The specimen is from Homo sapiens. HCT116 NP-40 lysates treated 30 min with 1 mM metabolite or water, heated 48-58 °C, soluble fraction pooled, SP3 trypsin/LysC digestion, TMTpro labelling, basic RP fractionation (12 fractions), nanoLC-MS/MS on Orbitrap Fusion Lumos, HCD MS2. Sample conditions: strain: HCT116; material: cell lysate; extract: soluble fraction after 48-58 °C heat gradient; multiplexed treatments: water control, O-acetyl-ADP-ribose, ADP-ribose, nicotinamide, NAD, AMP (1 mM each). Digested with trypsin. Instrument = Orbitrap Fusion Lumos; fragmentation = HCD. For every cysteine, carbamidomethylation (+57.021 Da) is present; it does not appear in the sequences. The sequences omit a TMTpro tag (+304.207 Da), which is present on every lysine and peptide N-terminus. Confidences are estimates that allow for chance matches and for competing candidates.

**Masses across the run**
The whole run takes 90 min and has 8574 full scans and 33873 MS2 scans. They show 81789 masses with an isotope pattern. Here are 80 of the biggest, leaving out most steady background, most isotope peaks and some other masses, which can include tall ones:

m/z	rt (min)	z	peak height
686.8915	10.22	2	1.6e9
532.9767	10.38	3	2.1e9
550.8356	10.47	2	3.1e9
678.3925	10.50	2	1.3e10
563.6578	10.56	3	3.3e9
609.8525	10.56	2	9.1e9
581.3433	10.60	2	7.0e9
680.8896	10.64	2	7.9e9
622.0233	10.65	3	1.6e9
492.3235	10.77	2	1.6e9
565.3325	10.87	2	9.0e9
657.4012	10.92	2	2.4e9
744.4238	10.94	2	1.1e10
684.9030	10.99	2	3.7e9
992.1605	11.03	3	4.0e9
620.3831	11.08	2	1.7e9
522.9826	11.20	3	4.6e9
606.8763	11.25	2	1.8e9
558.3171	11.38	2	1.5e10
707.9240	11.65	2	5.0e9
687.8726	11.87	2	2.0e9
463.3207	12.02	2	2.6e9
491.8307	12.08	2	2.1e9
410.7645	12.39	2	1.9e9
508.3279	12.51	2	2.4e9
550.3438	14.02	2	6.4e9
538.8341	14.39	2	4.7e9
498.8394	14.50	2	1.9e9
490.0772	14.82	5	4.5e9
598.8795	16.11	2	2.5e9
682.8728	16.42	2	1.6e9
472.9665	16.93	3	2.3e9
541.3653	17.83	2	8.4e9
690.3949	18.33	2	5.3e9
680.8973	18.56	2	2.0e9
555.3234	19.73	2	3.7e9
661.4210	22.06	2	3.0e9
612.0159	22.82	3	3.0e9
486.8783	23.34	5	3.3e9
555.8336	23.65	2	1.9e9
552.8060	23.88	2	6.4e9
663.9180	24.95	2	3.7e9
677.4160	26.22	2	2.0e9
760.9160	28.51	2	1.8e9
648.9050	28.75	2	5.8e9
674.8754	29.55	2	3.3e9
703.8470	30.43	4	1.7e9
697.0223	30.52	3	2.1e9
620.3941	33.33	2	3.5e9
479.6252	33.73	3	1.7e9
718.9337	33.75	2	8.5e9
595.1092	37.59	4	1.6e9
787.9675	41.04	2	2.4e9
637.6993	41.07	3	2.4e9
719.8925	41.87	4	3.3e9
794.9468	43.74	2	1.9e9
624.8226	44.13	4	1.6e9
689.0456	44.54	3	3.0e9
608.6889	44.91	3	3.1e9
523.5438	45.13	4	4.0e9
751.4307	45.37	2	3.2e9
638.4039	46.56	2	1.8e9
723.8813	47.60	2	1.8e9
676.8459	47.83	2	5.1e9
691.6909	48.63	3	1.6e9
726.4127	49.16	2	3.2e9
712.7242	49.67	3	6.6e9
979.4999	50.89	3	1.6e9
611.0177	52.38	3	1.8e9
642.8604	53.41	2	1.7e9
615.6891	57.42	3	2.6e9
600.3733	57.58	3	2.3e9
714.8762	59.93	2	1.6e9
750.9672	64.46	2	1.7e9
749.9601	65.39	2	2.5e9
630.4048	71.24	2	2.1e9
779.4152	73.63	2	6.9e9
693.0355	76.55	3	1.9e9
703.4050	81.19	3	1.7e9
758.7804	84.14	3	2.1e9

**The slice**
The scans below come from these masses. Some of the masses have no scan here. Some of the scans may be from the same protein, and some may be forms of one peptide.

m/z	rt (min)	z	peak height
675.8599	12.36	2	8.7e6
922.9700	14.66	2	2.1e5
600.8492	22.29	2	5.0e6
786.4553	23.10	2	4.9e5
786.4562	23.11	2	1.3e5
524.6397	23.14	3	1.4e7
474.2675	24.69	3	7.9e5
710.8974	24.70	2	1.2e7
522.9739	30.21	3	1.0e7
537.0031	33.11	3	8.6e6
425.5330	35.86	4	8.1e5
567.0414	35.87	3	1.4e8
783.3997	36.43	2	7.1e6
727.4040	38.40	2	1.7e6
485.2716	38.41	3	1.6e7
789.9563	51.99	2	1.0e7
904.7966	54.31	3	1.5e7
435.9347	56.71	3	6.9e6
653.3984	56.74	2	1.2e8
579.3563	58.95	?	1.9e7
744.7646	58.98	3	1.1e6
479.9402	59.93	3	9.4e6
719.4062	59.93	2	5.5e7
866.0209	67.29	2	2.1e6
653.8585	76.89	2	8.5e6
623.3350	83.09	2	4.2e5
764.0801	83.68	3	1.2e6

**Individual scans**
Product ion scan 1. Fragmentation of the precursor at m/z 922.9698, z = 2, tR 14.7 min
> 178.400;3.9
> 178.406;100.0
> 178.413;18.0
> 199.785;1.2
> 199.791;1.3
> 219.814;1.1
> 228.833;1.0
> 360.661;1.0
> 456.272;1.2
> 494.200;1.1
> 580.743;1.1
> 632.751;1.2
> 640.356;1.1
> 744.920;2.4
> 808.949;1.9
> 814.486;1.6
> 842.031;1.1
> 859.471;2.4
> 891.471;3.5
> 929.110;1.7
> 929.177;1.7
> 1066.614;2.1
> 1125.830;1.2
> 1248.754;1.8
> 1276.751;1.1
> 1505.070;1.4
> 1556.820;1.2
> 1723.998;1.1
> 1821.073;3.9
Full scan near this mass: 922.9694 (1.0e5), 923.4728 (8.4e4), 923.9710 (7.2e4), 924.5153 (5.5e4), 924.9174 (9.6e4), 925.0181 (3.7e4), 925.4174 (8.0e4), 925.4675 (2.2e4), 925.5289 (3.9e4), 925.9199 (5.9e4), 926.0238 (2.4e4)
Leading candidate: unassigned

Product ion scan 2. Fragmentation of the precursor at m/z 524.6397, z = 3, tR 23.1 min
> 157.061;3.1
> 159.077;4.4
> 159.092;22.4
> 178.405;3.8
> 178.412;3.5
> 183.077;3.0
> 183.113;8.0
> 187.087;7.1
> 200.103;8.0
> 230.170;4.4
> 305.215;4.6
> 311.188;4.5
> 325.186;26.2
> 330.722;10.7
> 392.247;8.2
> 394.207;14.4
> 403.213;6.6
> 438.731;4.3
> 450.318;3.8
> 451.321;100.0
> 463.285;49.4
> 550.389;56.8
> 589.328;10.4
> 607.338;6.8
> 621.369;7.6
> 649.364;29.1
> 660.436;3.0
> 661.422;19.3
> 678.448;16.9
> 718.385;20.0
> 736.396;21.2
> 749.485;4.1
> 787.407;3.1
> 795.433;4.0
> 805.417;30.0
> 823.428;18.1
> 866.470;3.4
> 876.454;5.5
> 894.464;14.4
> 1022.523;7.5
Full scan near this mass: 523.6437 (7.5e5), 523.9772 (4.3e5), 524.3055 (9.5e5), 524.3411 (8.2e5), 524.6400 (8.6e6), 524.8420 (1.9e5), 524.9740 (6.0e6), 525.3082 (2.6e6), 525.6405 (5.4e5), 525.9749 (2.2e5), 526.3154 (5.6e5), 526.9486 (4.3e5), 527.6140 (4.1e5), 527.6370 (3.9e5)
Leading candidate: SAWSSAQVK - 99%
Protein: Neutral cholesterol ester hydrolase 1 (NCEH1, Q6PIU2)
Peak labels: 159.077 -> int. SA; 159.092 -> imm. W; 200.103 -> int. AQ; 305.215 -> cleaved tag; 392.247 -> b1; 451.321 -> y1; 463.285 -> b2; 550.389 -> y2; 621.369 -> a3; 649.364 -> b3; 660.436 -> y3-H2O; 661.422 -> y3-NH3; 678.448 -> y3; 718.385 -> b4-H2O; 736.396 -> b4; 749.485 -> y4; 795.433 -> a5; 805.417 -> b5-H2O; 823.428 -> b5; 866.470 -> a6; 876.454 -> b6-H2O; 894.464 -> b6; 1022.523 -> b7

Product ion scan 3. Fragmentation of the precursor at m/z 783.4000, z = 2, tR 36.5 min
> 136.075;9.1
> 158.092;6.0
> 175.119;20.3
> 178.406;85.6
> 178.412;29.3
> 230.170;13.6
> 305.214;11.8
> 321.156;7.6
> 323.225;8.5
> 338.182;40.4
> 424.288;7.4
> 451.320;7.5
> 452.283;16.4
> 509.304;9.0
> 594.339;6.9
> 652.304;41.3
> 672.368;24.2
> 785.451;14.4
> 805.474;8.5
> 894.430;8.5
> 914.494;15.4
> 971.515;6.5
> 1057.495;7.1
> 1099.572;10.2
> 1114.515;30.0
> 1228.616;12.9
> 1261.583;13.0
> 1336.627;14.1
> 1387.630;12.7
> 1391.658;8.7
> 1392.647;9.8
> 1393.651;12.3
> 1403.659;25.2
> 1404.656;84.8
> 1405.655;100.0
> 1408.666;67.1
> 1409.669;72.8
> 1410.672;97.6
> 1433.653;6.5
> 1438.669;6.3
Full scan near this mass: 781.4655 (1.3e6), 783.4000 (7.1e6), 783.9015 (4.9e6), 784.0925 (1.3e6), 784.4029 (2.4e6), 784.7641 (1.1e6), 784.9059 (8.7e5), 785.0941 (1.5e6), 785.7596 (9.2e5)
Leading candidate: FGYLEGQEYR - 99%
Protein: Non-lysosomal glucosylceramidase (GBA2, Q9HCG7)
Peak labels: 136.075 -> imm. Y; 158.092 -> y1-NH3; 175.119 -> y1; 305.214 -> cleaved tag; 321.156 -> y2-NH3; 338.182 -> y2; 424.288 -> a1; 452.283 -> b1; 509.304 -> b2; 652.304 -> y5; 672.368 -> b3; 785.451 -> b4; 894.430 -> y7; 914.494 -> b5; 971.515 -> b6; 1057.495 -> y8; 1099.572 -> b7; 1114.515 -> y9; 1228.616 -> b8

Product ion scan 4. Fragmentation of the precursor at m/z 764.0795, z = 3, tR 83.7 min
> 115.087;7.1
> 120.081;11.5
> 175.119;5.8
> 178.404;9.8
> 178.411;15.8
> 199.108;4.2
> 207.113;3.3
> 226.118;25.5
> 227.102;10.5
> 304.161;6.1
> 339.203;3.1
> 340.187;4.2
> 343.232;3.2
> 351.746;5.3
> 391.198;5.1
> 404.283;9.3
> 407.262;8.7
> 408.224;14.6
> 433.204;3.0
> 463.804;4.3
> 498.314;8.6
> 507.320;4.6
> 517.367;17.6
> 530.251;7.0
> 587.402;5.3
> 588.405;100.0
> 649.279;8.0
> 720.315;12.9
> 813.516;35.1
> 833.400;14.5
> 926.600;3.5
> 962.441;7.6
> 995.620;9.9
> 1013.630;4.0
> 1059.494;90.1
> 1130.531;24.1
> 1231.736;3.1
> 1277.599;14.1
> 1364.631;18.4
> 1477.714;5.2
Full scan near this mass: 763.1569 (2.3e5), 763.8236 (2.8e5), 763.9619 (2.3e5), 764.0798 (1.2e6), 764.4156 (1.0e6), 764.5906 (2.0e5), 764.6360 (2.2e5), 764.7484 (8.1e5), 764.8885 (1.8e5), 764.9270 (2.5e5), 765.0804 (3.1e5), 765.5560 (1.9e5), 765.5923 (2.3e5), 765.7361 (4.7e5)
Leading candidate: VLAPQISFAPEIASEEER - 99%
Protein: Ribosyldihydronicotinamide dehydrogenase [quinone] (NQO2, P16083)
Peak labels: 120.081 -> imm. F; 175.119 -> y1; 199.108 -> int. PE-CO; 226.118 -> int. PQ; 227.102 -> int. PE; 304.161 -> y2; 339.203 -> int. PQI; 340.187 -> int. PEI; 404.283 -> b1; 433.204 -> y3; 517.367 -> b2; 530.251 -> y9++; 588.405 -> b3; 649.279 -> y5; 720.315 -> y6; 813.516 -> b5; 833.400 -> y7; 926.600 -> b6; 962.441 -> y8; 995.620 -> b7-H2O; 1013.630 -> b7; 1059.494 -> y9; 1130.531 -> y10; 1231.736 -> b9; 1277.599 -> y11; 1364.631 -> y12; 1477.714 -> y13

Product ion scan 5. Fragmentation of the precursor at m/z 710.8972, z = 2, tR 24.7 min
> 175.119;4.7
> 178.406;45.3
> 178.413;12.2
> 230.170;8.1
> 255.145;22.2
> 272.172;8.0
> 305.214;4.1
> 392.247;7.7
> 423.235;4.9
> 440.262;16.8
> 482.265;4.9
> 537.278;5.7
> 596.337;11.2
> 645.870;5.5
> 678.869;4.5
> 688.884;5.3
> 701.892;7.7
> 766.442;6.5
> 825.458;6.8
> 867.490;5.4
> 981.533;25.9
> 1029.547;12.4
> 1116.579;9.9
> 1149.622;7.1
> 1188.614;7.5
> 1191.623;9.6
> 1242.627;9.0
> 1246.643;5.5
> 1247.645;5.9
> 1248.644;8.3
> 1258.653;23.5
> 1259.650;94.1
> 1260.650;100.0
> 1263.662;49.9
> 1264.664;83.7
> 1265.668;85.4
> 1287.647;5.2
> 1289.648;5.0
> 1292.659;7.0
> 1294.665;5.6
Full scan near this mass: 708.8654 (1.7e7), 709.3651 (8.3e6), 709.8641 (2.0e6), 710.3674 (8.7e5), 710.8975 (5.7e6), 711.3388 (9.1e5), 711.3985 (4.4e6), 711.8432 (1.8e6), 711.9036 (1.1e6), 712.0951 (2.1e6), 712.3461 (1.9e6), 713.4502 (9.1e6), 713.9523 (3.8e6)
Leading candidate: SGFLGTNPAPR - 99%
Protein: Decreased expression in renal and prostate cancer protein (DERPC, P0CG12)
Peak labels: 175.119 -> y1; 255.145 -> y2-NH3; 272.172 -> y2; 305.214 -> cleaved tag; 392.247 -> b1; 423.235 -> y4-NH3; 440.262 -> y4; 537.278 -> y5-NH3; 596.337 -> b3; 701.892 -> parent-H2O++; 766.442 -> b5; 825.458 -> y8; 867.490 -> b6; 981.533 -> b7; 1029.547 -> y10; 1149.622 -> b9

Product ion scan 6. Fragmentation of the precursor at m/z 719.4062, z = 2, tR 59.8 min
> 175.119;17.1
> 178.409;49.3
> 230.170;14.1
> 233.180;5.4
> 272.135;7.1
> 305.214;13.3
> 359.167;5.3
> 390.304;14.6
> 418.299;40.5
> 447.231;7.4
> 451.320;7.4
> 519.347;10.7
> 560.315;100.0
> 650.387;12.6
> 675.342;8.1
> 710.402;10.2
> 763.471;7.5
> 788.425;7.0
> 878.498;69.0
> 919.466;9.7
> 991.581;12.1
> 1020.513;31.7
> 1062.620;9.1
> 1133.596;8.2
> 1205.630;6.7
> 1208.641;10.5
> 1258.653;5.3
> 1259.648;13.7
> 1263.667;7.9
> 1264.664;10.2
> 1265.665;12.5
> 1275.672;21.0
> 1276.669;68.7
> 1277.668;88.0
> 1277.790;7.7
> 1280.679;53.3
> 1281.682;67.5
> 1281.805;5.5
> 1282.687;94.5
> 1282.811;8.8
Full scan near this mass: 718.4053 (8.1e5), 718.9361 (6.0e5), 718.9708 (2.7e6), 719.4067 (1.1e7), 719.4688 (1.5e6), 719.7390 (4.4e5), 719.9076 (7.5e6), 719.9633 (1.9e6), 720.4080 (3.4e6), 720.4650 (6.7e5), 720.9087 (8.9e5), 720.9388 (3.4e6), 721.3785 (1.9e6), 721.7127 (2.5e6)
Leading candidate: LTMLDIASNR - 99%
Protein: Protein phosphatase 1 regulatory subunit 7 (PPP1R7, Q15435)
Peak labels: 175.119 -> y1; 272.135 -> y2-NH3; 305.214 -> cleaved tag; 359.167 -> y3-NH3; 390.304 -> a1; 418.299 -> b1; 447.231 -> y4; 519.347 -> b2; 560.315 -> y5; 650.387 -> b3; 675.342 -> y6; 710.402 -> parent-H2O++; 763.471 -> b4; 788.425 -> y7; 878.498 -> b5; 919.466 -> y8; 991.581 -> b6; 1020.513 -> y9; 1062.620 -> b7

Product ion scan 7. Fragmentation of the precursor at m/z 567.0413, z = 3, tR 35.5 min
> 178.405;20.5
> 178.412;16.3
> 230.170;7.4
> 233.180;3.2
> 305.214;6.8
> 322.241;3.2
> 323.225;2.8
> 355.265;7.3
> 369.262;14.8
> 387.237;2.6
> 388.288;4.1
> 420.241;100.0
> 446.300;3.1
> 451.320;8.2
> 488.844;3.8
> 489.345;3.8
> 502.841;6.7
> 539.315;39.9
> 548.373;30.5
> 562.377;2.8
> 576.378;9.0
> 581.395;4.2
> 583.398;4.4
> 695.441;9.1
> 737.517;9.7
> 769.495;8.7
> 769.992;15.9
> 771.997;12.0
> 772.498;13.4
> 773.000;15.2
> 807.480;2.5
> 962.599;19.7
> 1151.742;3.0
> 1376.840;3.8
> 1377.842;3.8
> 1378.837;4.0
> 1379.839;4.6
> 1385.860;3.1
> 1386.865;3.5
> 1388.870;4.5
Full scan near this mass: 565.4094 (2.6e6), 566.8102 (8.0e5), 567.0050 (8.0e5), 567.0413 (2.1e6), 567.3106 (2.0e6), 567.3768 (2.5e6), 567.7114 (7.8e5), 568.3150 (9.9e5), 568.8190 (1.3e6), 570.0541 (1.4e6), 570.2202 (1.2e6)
Leading candidate: KPGIFPK - 99%
Protein: La-related protein 7 (LARP7, Q4G0J3)
Peak labels: 305.214 -> cleaved tag; 369.262 -> b1++; 446.300 -> b3++; 451.320 -> y1; 502.841 -> b4++; 548.373 -> y2; 576.378 -> b5++; 695.441 -> y3; 737.517 -> b1; 962.599 -> y6; 1151.742 -> b5

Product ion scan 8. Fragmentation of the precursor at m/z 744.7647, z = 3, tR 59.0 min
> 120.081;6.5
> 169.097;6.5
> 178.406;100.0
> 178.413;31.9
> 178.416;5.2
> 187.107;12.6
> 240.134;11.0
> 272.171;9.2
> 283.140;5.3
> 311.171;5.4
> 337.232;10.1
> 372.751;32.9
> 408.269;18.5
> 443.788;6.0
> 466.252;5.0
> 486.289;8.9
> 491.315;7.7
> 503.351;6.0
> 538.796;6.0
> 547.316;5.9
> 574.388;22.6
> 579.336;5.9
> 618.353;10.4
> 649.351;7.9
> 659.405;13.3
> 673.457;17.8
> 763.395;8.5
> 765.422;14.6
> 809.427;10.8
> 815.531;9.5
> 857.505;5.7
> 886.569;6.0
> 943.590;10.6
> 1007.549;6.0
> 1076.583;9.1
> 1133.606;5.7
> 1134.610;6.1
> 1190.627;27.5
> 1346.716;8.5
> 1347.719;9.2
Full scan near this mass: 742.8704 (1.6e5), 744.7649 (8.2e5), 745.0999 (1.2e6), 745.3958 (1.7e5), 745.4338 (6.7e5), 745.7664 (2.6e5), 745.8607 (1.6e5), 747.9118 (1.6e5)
Leading candidate: VVAVAAAGVGGPGLTELGHPR - 99%
Protein: Transcription factor Gibbin (AHDC1, Q5TGY3)
Peak labels: 272.171 -> y2; 311.171 -> int. VGGP; 466.252 -> y4; 503.351 -> b2; 538.796 -> y10++; 574.388 -> b3; 579.336 -> y5; 673.457 -> b4; 809.427 -> y7; 815.531 -> b6; 886.569 -> b7; 943.590 -> b8; 1076.583 -> y10; 1133.606 -> y11; 1134.610 -> y11 isotope; 1190.627 -> y12; 1346.716 -> y14; 1347.719 -> y14 isotope

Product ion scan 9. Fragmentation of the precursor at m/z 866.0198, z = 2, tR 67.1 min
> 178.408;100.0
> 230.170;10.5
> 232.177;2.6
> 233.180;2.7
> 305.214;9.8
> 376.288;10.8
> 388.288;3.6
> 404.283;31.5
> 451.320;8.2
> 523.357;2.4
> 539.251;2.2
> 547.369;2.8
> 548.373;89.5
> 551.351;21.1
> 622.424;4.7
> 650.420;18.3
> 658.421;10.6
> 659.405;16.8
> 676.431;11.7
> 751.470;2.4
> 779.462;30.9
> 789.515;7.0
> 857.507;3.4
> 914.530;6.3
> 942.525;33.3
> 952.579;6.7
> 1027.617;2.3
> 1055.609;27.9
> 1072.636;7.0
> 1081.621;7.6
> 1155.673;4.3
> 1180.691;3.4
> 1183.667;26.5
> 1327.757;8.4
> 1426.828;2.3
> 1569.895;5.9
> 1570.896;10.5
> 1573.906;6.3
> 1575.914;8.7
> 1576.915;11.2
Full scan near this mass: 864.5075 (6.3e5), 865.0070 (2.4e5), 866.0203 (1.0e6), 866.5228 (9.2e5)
Leading candidate: VFVEYIQPK - 99%
Protein: Ubiquitin conjugation factor E4 A (UBE4A, Q14139)
Peak labels: 305.214 -> cleaved tag; 376.288 -> a1; 404.283 -> b1; 451.320 -> y1; 523.357 -> a2; 539.251 -> int. FVEY; 548.373 -> y2; 551.351 -> b2; 622.424 -> a3; 650.420 -> b3; 658.421 -> y3-H2O; 659.405 -> y3-NH3; 676.431 -> y3; 751.470 -> a4; 779.462 -> b4; 789.515 -> y4; 857.507 -> parent-NH3++; 914.530 -> a5; 942.525 -> b5; 952.579 -> y5; 1027.617 -> a6; 1055.609 -> b6; 1081.621 -> y6; 1155.673 -> a7; 1180.691 -> y7; 1183.667 -> b7; 1327.757 -> y8

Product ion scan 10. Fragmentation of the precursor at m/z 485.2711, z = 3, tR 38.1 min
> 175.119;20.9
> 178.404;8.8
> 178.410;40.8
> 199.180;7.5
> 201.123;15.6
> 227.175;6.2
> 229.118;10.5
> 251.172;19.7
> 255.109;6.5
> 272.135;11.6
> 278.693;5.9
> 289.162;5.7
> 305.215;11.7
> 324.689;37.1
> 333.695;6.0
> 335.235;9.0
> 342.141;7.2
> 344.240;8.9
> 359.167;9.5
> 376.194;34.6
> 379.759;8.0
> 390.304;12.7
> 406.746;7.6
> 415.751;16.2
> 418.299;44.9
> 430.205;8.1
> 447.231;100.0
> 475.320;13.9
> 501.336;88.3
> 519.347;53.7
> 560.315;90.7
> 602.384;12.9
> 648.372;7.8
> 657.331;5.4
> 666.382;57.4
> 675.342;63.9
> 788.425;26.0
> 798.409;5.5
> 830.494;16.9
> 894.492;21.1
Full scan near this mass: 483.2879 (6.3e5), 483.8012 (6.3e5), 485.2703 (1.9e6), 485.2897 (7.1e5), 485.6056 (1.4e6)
Compared with scan 6, this peptide measures about 15.99 Da heavier. Recurring here: that scan's b1, b2, y1, y4, y5, y6 and y7. Moved by the same mass: scan 6's b3 to 666.382, b5 to 894.492.
Leading candidate: LTM[Oxidation]LDIASNR - 99%
Protein: Protein phosphatase 1 regulatory subunit 7 (PPP1R7, Q15435)
Peak labels: 175.119 -> y1; 201.123 -> int. LD-CO; 229.118 -> int. LD; 272.135 -> y2-NH3; 289.162 -> y2; 305.215 -> cleaved tag; 359.167 -> y3-NH3; 376.194 -> y3; 390.304 -> a1; 418.299 -> b1; 430.205 -> y4-NH3; 447.231 -> y4; 501.336 -> b2-H2O; 519.347 -> b2; 560.315 -> y5; 602.384 -> b3-CH4SO; 648.372 -> b3-H2O; 657.331 -> y6-H2O; 666.382 -> b3; 675.342 -> y6; 788.425 -> y7; 830.494 -> b5-CH4SO; 894.492 -> b5

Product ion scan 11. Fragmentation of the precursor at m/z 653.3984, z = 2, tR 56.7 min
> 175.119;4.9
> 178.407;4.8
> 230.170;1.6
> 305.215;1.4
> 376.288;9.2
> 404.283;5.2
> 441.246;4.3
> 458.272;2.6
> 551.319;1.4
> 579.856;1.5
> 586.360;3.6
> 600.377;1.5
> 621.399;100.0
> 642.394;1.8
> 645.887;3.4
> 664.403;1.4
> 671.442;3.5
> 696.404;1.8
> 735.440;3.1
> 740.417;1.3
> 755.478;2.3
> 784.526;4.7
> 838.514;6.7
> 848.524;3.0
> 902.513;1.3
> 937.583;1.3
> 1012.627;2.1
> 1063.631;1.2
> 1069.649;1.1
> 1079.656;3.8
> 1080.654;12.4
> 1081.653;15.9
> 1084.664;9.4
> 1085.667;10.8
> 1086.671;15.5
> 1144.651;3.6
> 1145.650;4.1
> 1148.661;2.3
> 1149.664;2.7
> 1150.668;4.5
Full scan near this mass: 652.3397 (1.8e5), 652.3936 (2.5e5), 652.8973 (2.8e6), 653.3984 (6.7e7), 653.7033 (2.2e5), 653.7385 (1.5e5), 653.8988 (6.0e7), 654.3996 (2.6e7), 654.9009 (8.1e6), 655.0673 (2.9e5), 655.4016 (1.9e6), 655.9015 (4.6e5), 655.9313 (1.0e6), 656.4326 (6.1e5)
Leading candidate: VM[Oxidation]LALPSVR - 99%
Protein: Protein phosphatase 1 regulatory subunit 7 (PPP1R7, Q15435)
Peak labels: 175.119 -> y1; 305.215 -> cleaved tag; 376.288 -> a1; 404.283 -> b1; 441.246 -> y4-NH3; 458.272 -> y4; 551.319 -> b2; 621.399 -> parent-CH4SO++; 642.394 -> y6; 664.403 -> b3; 671.442 -> b4-CH4SO; 735.440 -> b4; 755.478 -> y7; 784.526 -> b5-CH4SO; 838.514 -> y8-CH4SO; 848.524 -> b5; 902.513 -> y8

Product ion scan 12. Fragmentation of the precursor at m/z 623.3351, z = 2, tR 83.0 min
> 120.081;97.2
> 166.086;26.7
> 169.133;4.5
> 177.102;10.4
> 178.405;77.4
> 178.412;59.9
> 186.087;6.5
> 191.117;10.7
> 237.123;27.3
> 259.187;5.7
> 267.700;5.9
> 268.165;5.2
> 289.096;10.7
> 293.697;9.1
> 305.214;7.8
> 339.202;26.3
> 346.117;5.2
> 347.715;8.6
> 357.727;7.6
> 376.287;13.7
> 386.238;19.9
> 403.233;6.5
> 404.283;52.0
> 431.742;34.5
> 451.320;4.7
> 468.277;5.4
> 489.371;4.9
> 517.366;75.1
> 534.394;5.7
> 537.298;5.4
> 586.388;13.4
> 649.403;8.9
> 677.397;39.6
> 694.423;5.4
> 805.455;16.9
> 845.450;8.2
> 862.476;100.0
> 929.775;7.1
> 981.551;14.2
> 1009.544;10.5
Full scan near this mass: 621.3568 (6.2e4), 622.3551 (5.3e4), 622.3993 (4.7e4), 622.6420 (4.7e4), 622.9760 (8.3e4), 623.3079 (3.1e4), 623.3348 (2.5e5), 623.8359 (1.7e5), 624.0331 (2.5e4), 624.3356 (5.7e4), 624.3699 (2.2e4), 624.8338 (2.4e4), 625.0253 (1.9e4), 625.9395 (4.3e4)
Leading candidate: VLCQGFAF - 99%
Protein: Ribosyldihydronicotinamide dehydrogenase [quinone] (NQO2, P16083)
Peak labels: 120.081 -> imm. F; 166.086 -> y1; 186.087 -> int. QG; 237.123 -> y2; 289.096 -> int. CQ; 305.214 -> cleaved tag; 346.117 -> int. CQG; 376.287 -> a1; 404.283 -> b1; 489.371 -> a2; 517.366 -> b2; 649.403 -> a3; 677.397 -> b3; 805.455 -> b4; 845.450 -> b5-NH3; 862.476 -> b5; 981.551 -> a6; 1009.544 -> b6

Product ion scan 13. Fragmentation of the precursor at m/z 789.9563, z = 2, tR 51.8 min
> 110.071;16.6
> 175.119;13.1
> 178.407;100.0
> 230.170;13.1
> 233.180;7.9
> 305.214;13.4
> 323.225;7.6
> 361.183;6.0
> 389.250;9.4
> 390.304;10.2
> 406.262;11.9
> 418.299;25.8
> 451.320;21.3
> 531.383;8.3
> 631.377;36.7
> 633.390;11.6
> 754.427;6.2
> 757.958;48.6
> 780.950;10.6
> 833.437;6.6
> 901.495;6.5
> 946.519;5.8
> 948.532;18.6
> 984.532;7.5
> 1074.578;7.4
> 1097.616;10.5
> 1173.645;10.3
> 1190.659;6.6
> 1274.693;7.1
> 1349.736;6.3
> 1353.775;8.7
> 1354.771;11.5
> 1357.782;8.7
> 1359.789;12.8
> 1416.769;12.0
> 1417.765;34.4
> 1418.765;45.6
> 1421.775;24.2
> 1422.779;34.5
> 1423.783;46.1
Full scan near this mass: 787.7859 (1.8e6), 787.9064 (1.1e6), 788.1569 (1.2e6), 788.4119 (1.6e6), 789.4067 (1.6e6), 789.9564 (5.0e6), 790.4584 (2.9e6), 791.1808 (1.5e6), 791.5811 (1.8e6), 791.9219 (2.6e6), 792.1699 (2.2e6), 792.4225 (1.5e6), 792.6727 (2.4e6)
Leading candidate: TVQISDLETLR - 99%
Protein: Protein arginine N-methyltransferase 2 (PRMT2, P55345)
Peak labels: 175.119 -> y1; 305.214 -> cleaved tag; 389.250 -> y3; 406.262 -> b1; 631.377 -> y5; 633.390 -> b3; 780.950 -> parent-H2O++; 833.437 -> y7; 946.519 -> y8; 948.532 -> b6; 1074.578 -> y9; 1173.645 -> y10; 1190.659 -> b8

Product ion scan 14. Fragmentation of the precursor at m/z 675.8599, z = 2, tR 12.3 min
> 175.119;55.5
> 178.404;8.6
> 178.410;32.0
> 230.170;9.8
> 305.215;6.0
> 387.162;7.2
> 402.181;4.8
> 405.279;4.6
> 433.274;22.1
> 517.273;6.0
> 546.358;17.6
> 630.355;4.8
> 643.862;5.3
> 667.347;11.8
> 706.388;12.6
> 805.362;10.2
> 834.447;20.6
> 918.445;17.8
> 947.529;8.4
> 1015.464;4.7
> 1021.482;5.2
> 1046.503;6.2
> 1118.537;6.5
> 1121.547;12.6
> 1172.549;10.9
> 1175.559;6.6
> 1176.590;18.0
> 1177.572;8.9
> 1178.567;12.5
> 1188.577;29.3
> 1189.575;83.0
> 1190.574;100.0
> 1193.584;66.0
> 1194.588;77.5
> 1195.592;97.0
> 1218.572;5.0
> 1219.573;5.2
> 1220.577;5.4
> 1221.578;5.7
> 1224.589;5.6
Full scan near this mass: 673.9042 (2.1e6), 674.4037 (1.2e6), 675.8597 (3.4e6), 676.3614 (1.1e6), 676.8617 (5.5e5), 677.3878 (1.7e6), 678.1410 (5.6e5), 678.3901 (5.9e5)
Leading candidate: QLCQLNDR - 99%
Protein: Dual specificity protein phosphatase 3 (DUSP3, P51452)
Peak labels: 175.119 -> y1; 305.215 -> cleaved tag; 387.162 -> y3-NH3; 402.181 -> int. LCQ; 405.279 -> a1; 433.274 -> b1; 517.273 -> y4; 546.358 -> b2; 667.347 -> parent-NH3++; 706.388 -> b3; 805.362 -> y6; 834.447 -> b4; 918.445 -> y7; 947.529 -> b5; 1176.590 -> b7

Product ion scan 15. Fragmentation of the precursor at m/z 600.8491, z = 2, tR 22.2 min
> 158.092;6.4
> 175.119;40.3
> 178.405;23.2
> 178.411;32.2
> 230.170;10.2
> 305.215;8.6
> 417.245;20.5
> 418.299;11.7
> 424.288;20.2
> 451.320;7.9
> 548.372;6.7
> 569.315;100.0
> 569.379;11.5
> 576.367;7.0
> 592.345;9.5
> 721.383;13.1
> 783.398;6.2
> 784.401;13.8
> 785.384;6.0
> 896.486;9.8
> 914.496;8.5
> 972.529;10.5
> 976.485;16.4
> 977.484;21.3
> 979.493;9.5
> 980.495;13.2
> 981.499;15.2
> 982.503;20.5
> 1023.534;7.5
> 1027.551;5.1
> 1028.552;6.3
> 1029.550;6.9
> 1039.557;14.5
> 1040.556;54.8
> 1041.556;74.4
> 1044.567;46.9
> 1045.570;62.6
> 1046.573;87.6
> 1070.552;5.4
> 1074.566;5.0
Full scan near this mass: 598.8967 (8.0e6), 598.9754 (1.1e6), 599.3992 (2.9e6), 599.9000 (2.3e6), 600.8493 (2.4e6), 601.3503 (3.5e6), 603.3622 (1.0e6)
Leading candidate: IASYSSLR - 90%
Protein: Integrator complex assembly factor BRAT1 (BRAT1, Q6PJG6)
Peak labels: 158.092 -> y1-NH3; 175.119 -> y1; 305.215 -> cleaved tag; 418.299 -> b1; 548.372 -> a3; 576.367 -> b3; 592.345 -> parent-NH3++; 783.398 -> y7

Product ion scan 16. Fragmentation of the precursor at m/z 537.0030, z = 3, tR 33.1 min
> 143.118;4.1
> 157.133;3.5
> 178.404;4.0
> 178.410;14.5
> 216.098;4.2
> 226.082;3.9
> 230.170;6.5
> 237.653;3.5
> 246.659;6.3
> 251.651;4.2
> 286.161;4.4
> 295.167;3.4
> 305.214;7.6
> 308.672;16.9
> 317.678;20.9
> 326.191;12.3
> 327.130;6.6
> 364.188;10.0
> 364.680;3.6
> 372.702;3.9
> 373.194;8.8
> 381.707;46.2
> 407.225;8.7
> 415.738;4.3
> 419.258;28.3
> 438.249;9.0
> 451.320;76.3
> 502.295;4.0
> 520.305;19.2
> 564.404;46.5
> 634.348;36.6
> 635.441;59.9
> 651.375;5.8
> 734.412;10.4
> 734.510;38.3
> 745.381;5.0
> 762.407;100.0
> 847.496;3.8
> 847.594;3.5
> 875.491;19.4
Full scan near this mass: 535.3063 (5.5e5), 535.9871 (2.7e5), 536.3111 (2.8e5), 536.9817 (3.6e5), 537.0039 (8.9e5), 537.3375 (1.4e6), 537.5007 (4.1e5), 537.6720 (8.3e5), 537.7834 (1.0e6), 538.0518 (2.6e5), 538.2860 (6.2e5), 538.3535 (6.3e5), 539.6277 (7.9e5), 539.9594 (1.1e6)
Leading candidate: NTNQIVAIK - 99%
Protein: Cyclin-dependent kinase 7 (CDK7, P50613)
Peak labels: 216.098 -> int. TN; 305.214 -> cleaved tag; 419.258 -> b1; 451.320 -> y1; 502.295 -> b2-H2O; 520.305 -> b2; 564.404 -> y2; 634.348 -> b3; 635.441 -> y3; 734.412 -> a4; 734.510 -> y4; 745.381 -> b4-NH3; 762.407 -> b4; 847.496 -> a5; 847.594 -> y5; 875.491 -> b5

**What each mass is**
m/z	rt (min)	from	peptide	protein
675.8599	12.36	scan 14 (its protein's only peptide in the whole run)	QLCQLNDR	DUSP3 (rests on one peptide)
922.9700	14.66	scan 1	no label	-
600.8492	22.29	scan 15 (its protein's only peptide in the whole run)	IASYSSLR	BRAT1 (rests on one peptide)
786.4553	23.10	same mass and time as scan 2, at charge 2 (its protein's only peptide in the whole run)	SAWSSAQVK	NCEH1 (rests on one peptide)
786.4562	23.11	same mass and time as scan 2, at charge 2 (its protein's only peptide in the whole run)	SAWSSAQVK	NCEH1 (rests on one peptide)
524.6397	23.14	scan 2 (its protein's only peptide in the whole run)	SAWSSAQVK	NCEH1 (rests on one peptide)
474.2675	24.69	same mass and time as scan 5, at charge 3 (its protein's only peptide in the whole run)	SGFLGTNPAPR	DERPC (rests on one peptide)
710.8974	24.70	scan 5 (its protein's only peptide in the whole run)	SGFLGTNPAPR	DERPC (rests on one peptide)
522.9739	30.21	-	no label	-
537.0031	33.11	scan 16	NTNQIVAIK	CDK7
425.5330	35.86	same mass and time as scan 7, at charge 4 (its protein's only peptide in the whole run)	KPGIFPK	LARP7 (rests on one peptide)
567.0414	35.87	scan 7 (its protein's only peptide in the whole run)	KPGIFPK	LARP7 (rests on one peptide)
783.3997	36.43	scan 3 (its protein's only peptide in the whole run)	FGYLEGQEYR	GBA2 (rests on one peptide)
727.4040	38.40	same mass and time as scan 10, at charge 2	LTM[Oxidation]LDIASNR	PPP1R7
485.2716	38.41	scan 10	LTM[Oxidation]LDIASNR	PPP1R7
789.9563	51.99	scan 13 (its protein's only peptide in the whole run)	TVQISDLETLR	PRMT2 (rests on one peptide)
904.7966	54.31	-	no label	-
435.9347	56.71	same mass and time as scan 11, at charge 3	VM[Oxidation]LALPSVR	PPP1R7
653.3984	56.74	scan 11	VM[Oxidation]LALPSVR	PPP1R7
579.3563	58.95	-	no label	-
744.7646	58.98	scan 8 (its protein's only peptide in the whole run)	VVAVAAAGVGGPGLTELGHPR	AHDC1 (rests on one peptide)
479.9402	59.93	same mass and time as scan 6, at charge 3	LTMLDIASNR	PPP1R7
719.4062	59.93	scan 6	LTMLDIASNR	PPP1R7
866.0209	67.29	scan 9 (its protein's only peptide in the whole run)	VFVEYIQPK	UBE4A (rests on one peptide)
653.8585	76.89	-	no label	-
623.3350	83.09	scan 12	VLCQGFAF	NQO2
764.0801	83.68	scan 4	VLAPQISFAPEIASEEER	NQO2

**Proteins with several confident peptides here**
- Scans 4 and 12: 2 peptides of Ribosyldihydronicotinamide dehydrogenase [quinone] (NQO2, P16083). These scans cover residues 120-127 and 184-201 of its 231 residues.
- Scans 6, 10 and 11: 2 peptides of Protein phosphatase 1 regulatory subunit 7 (PPP1R7, Q15435). These scans cover residues 276-285 and 343-351 of its 360 residues.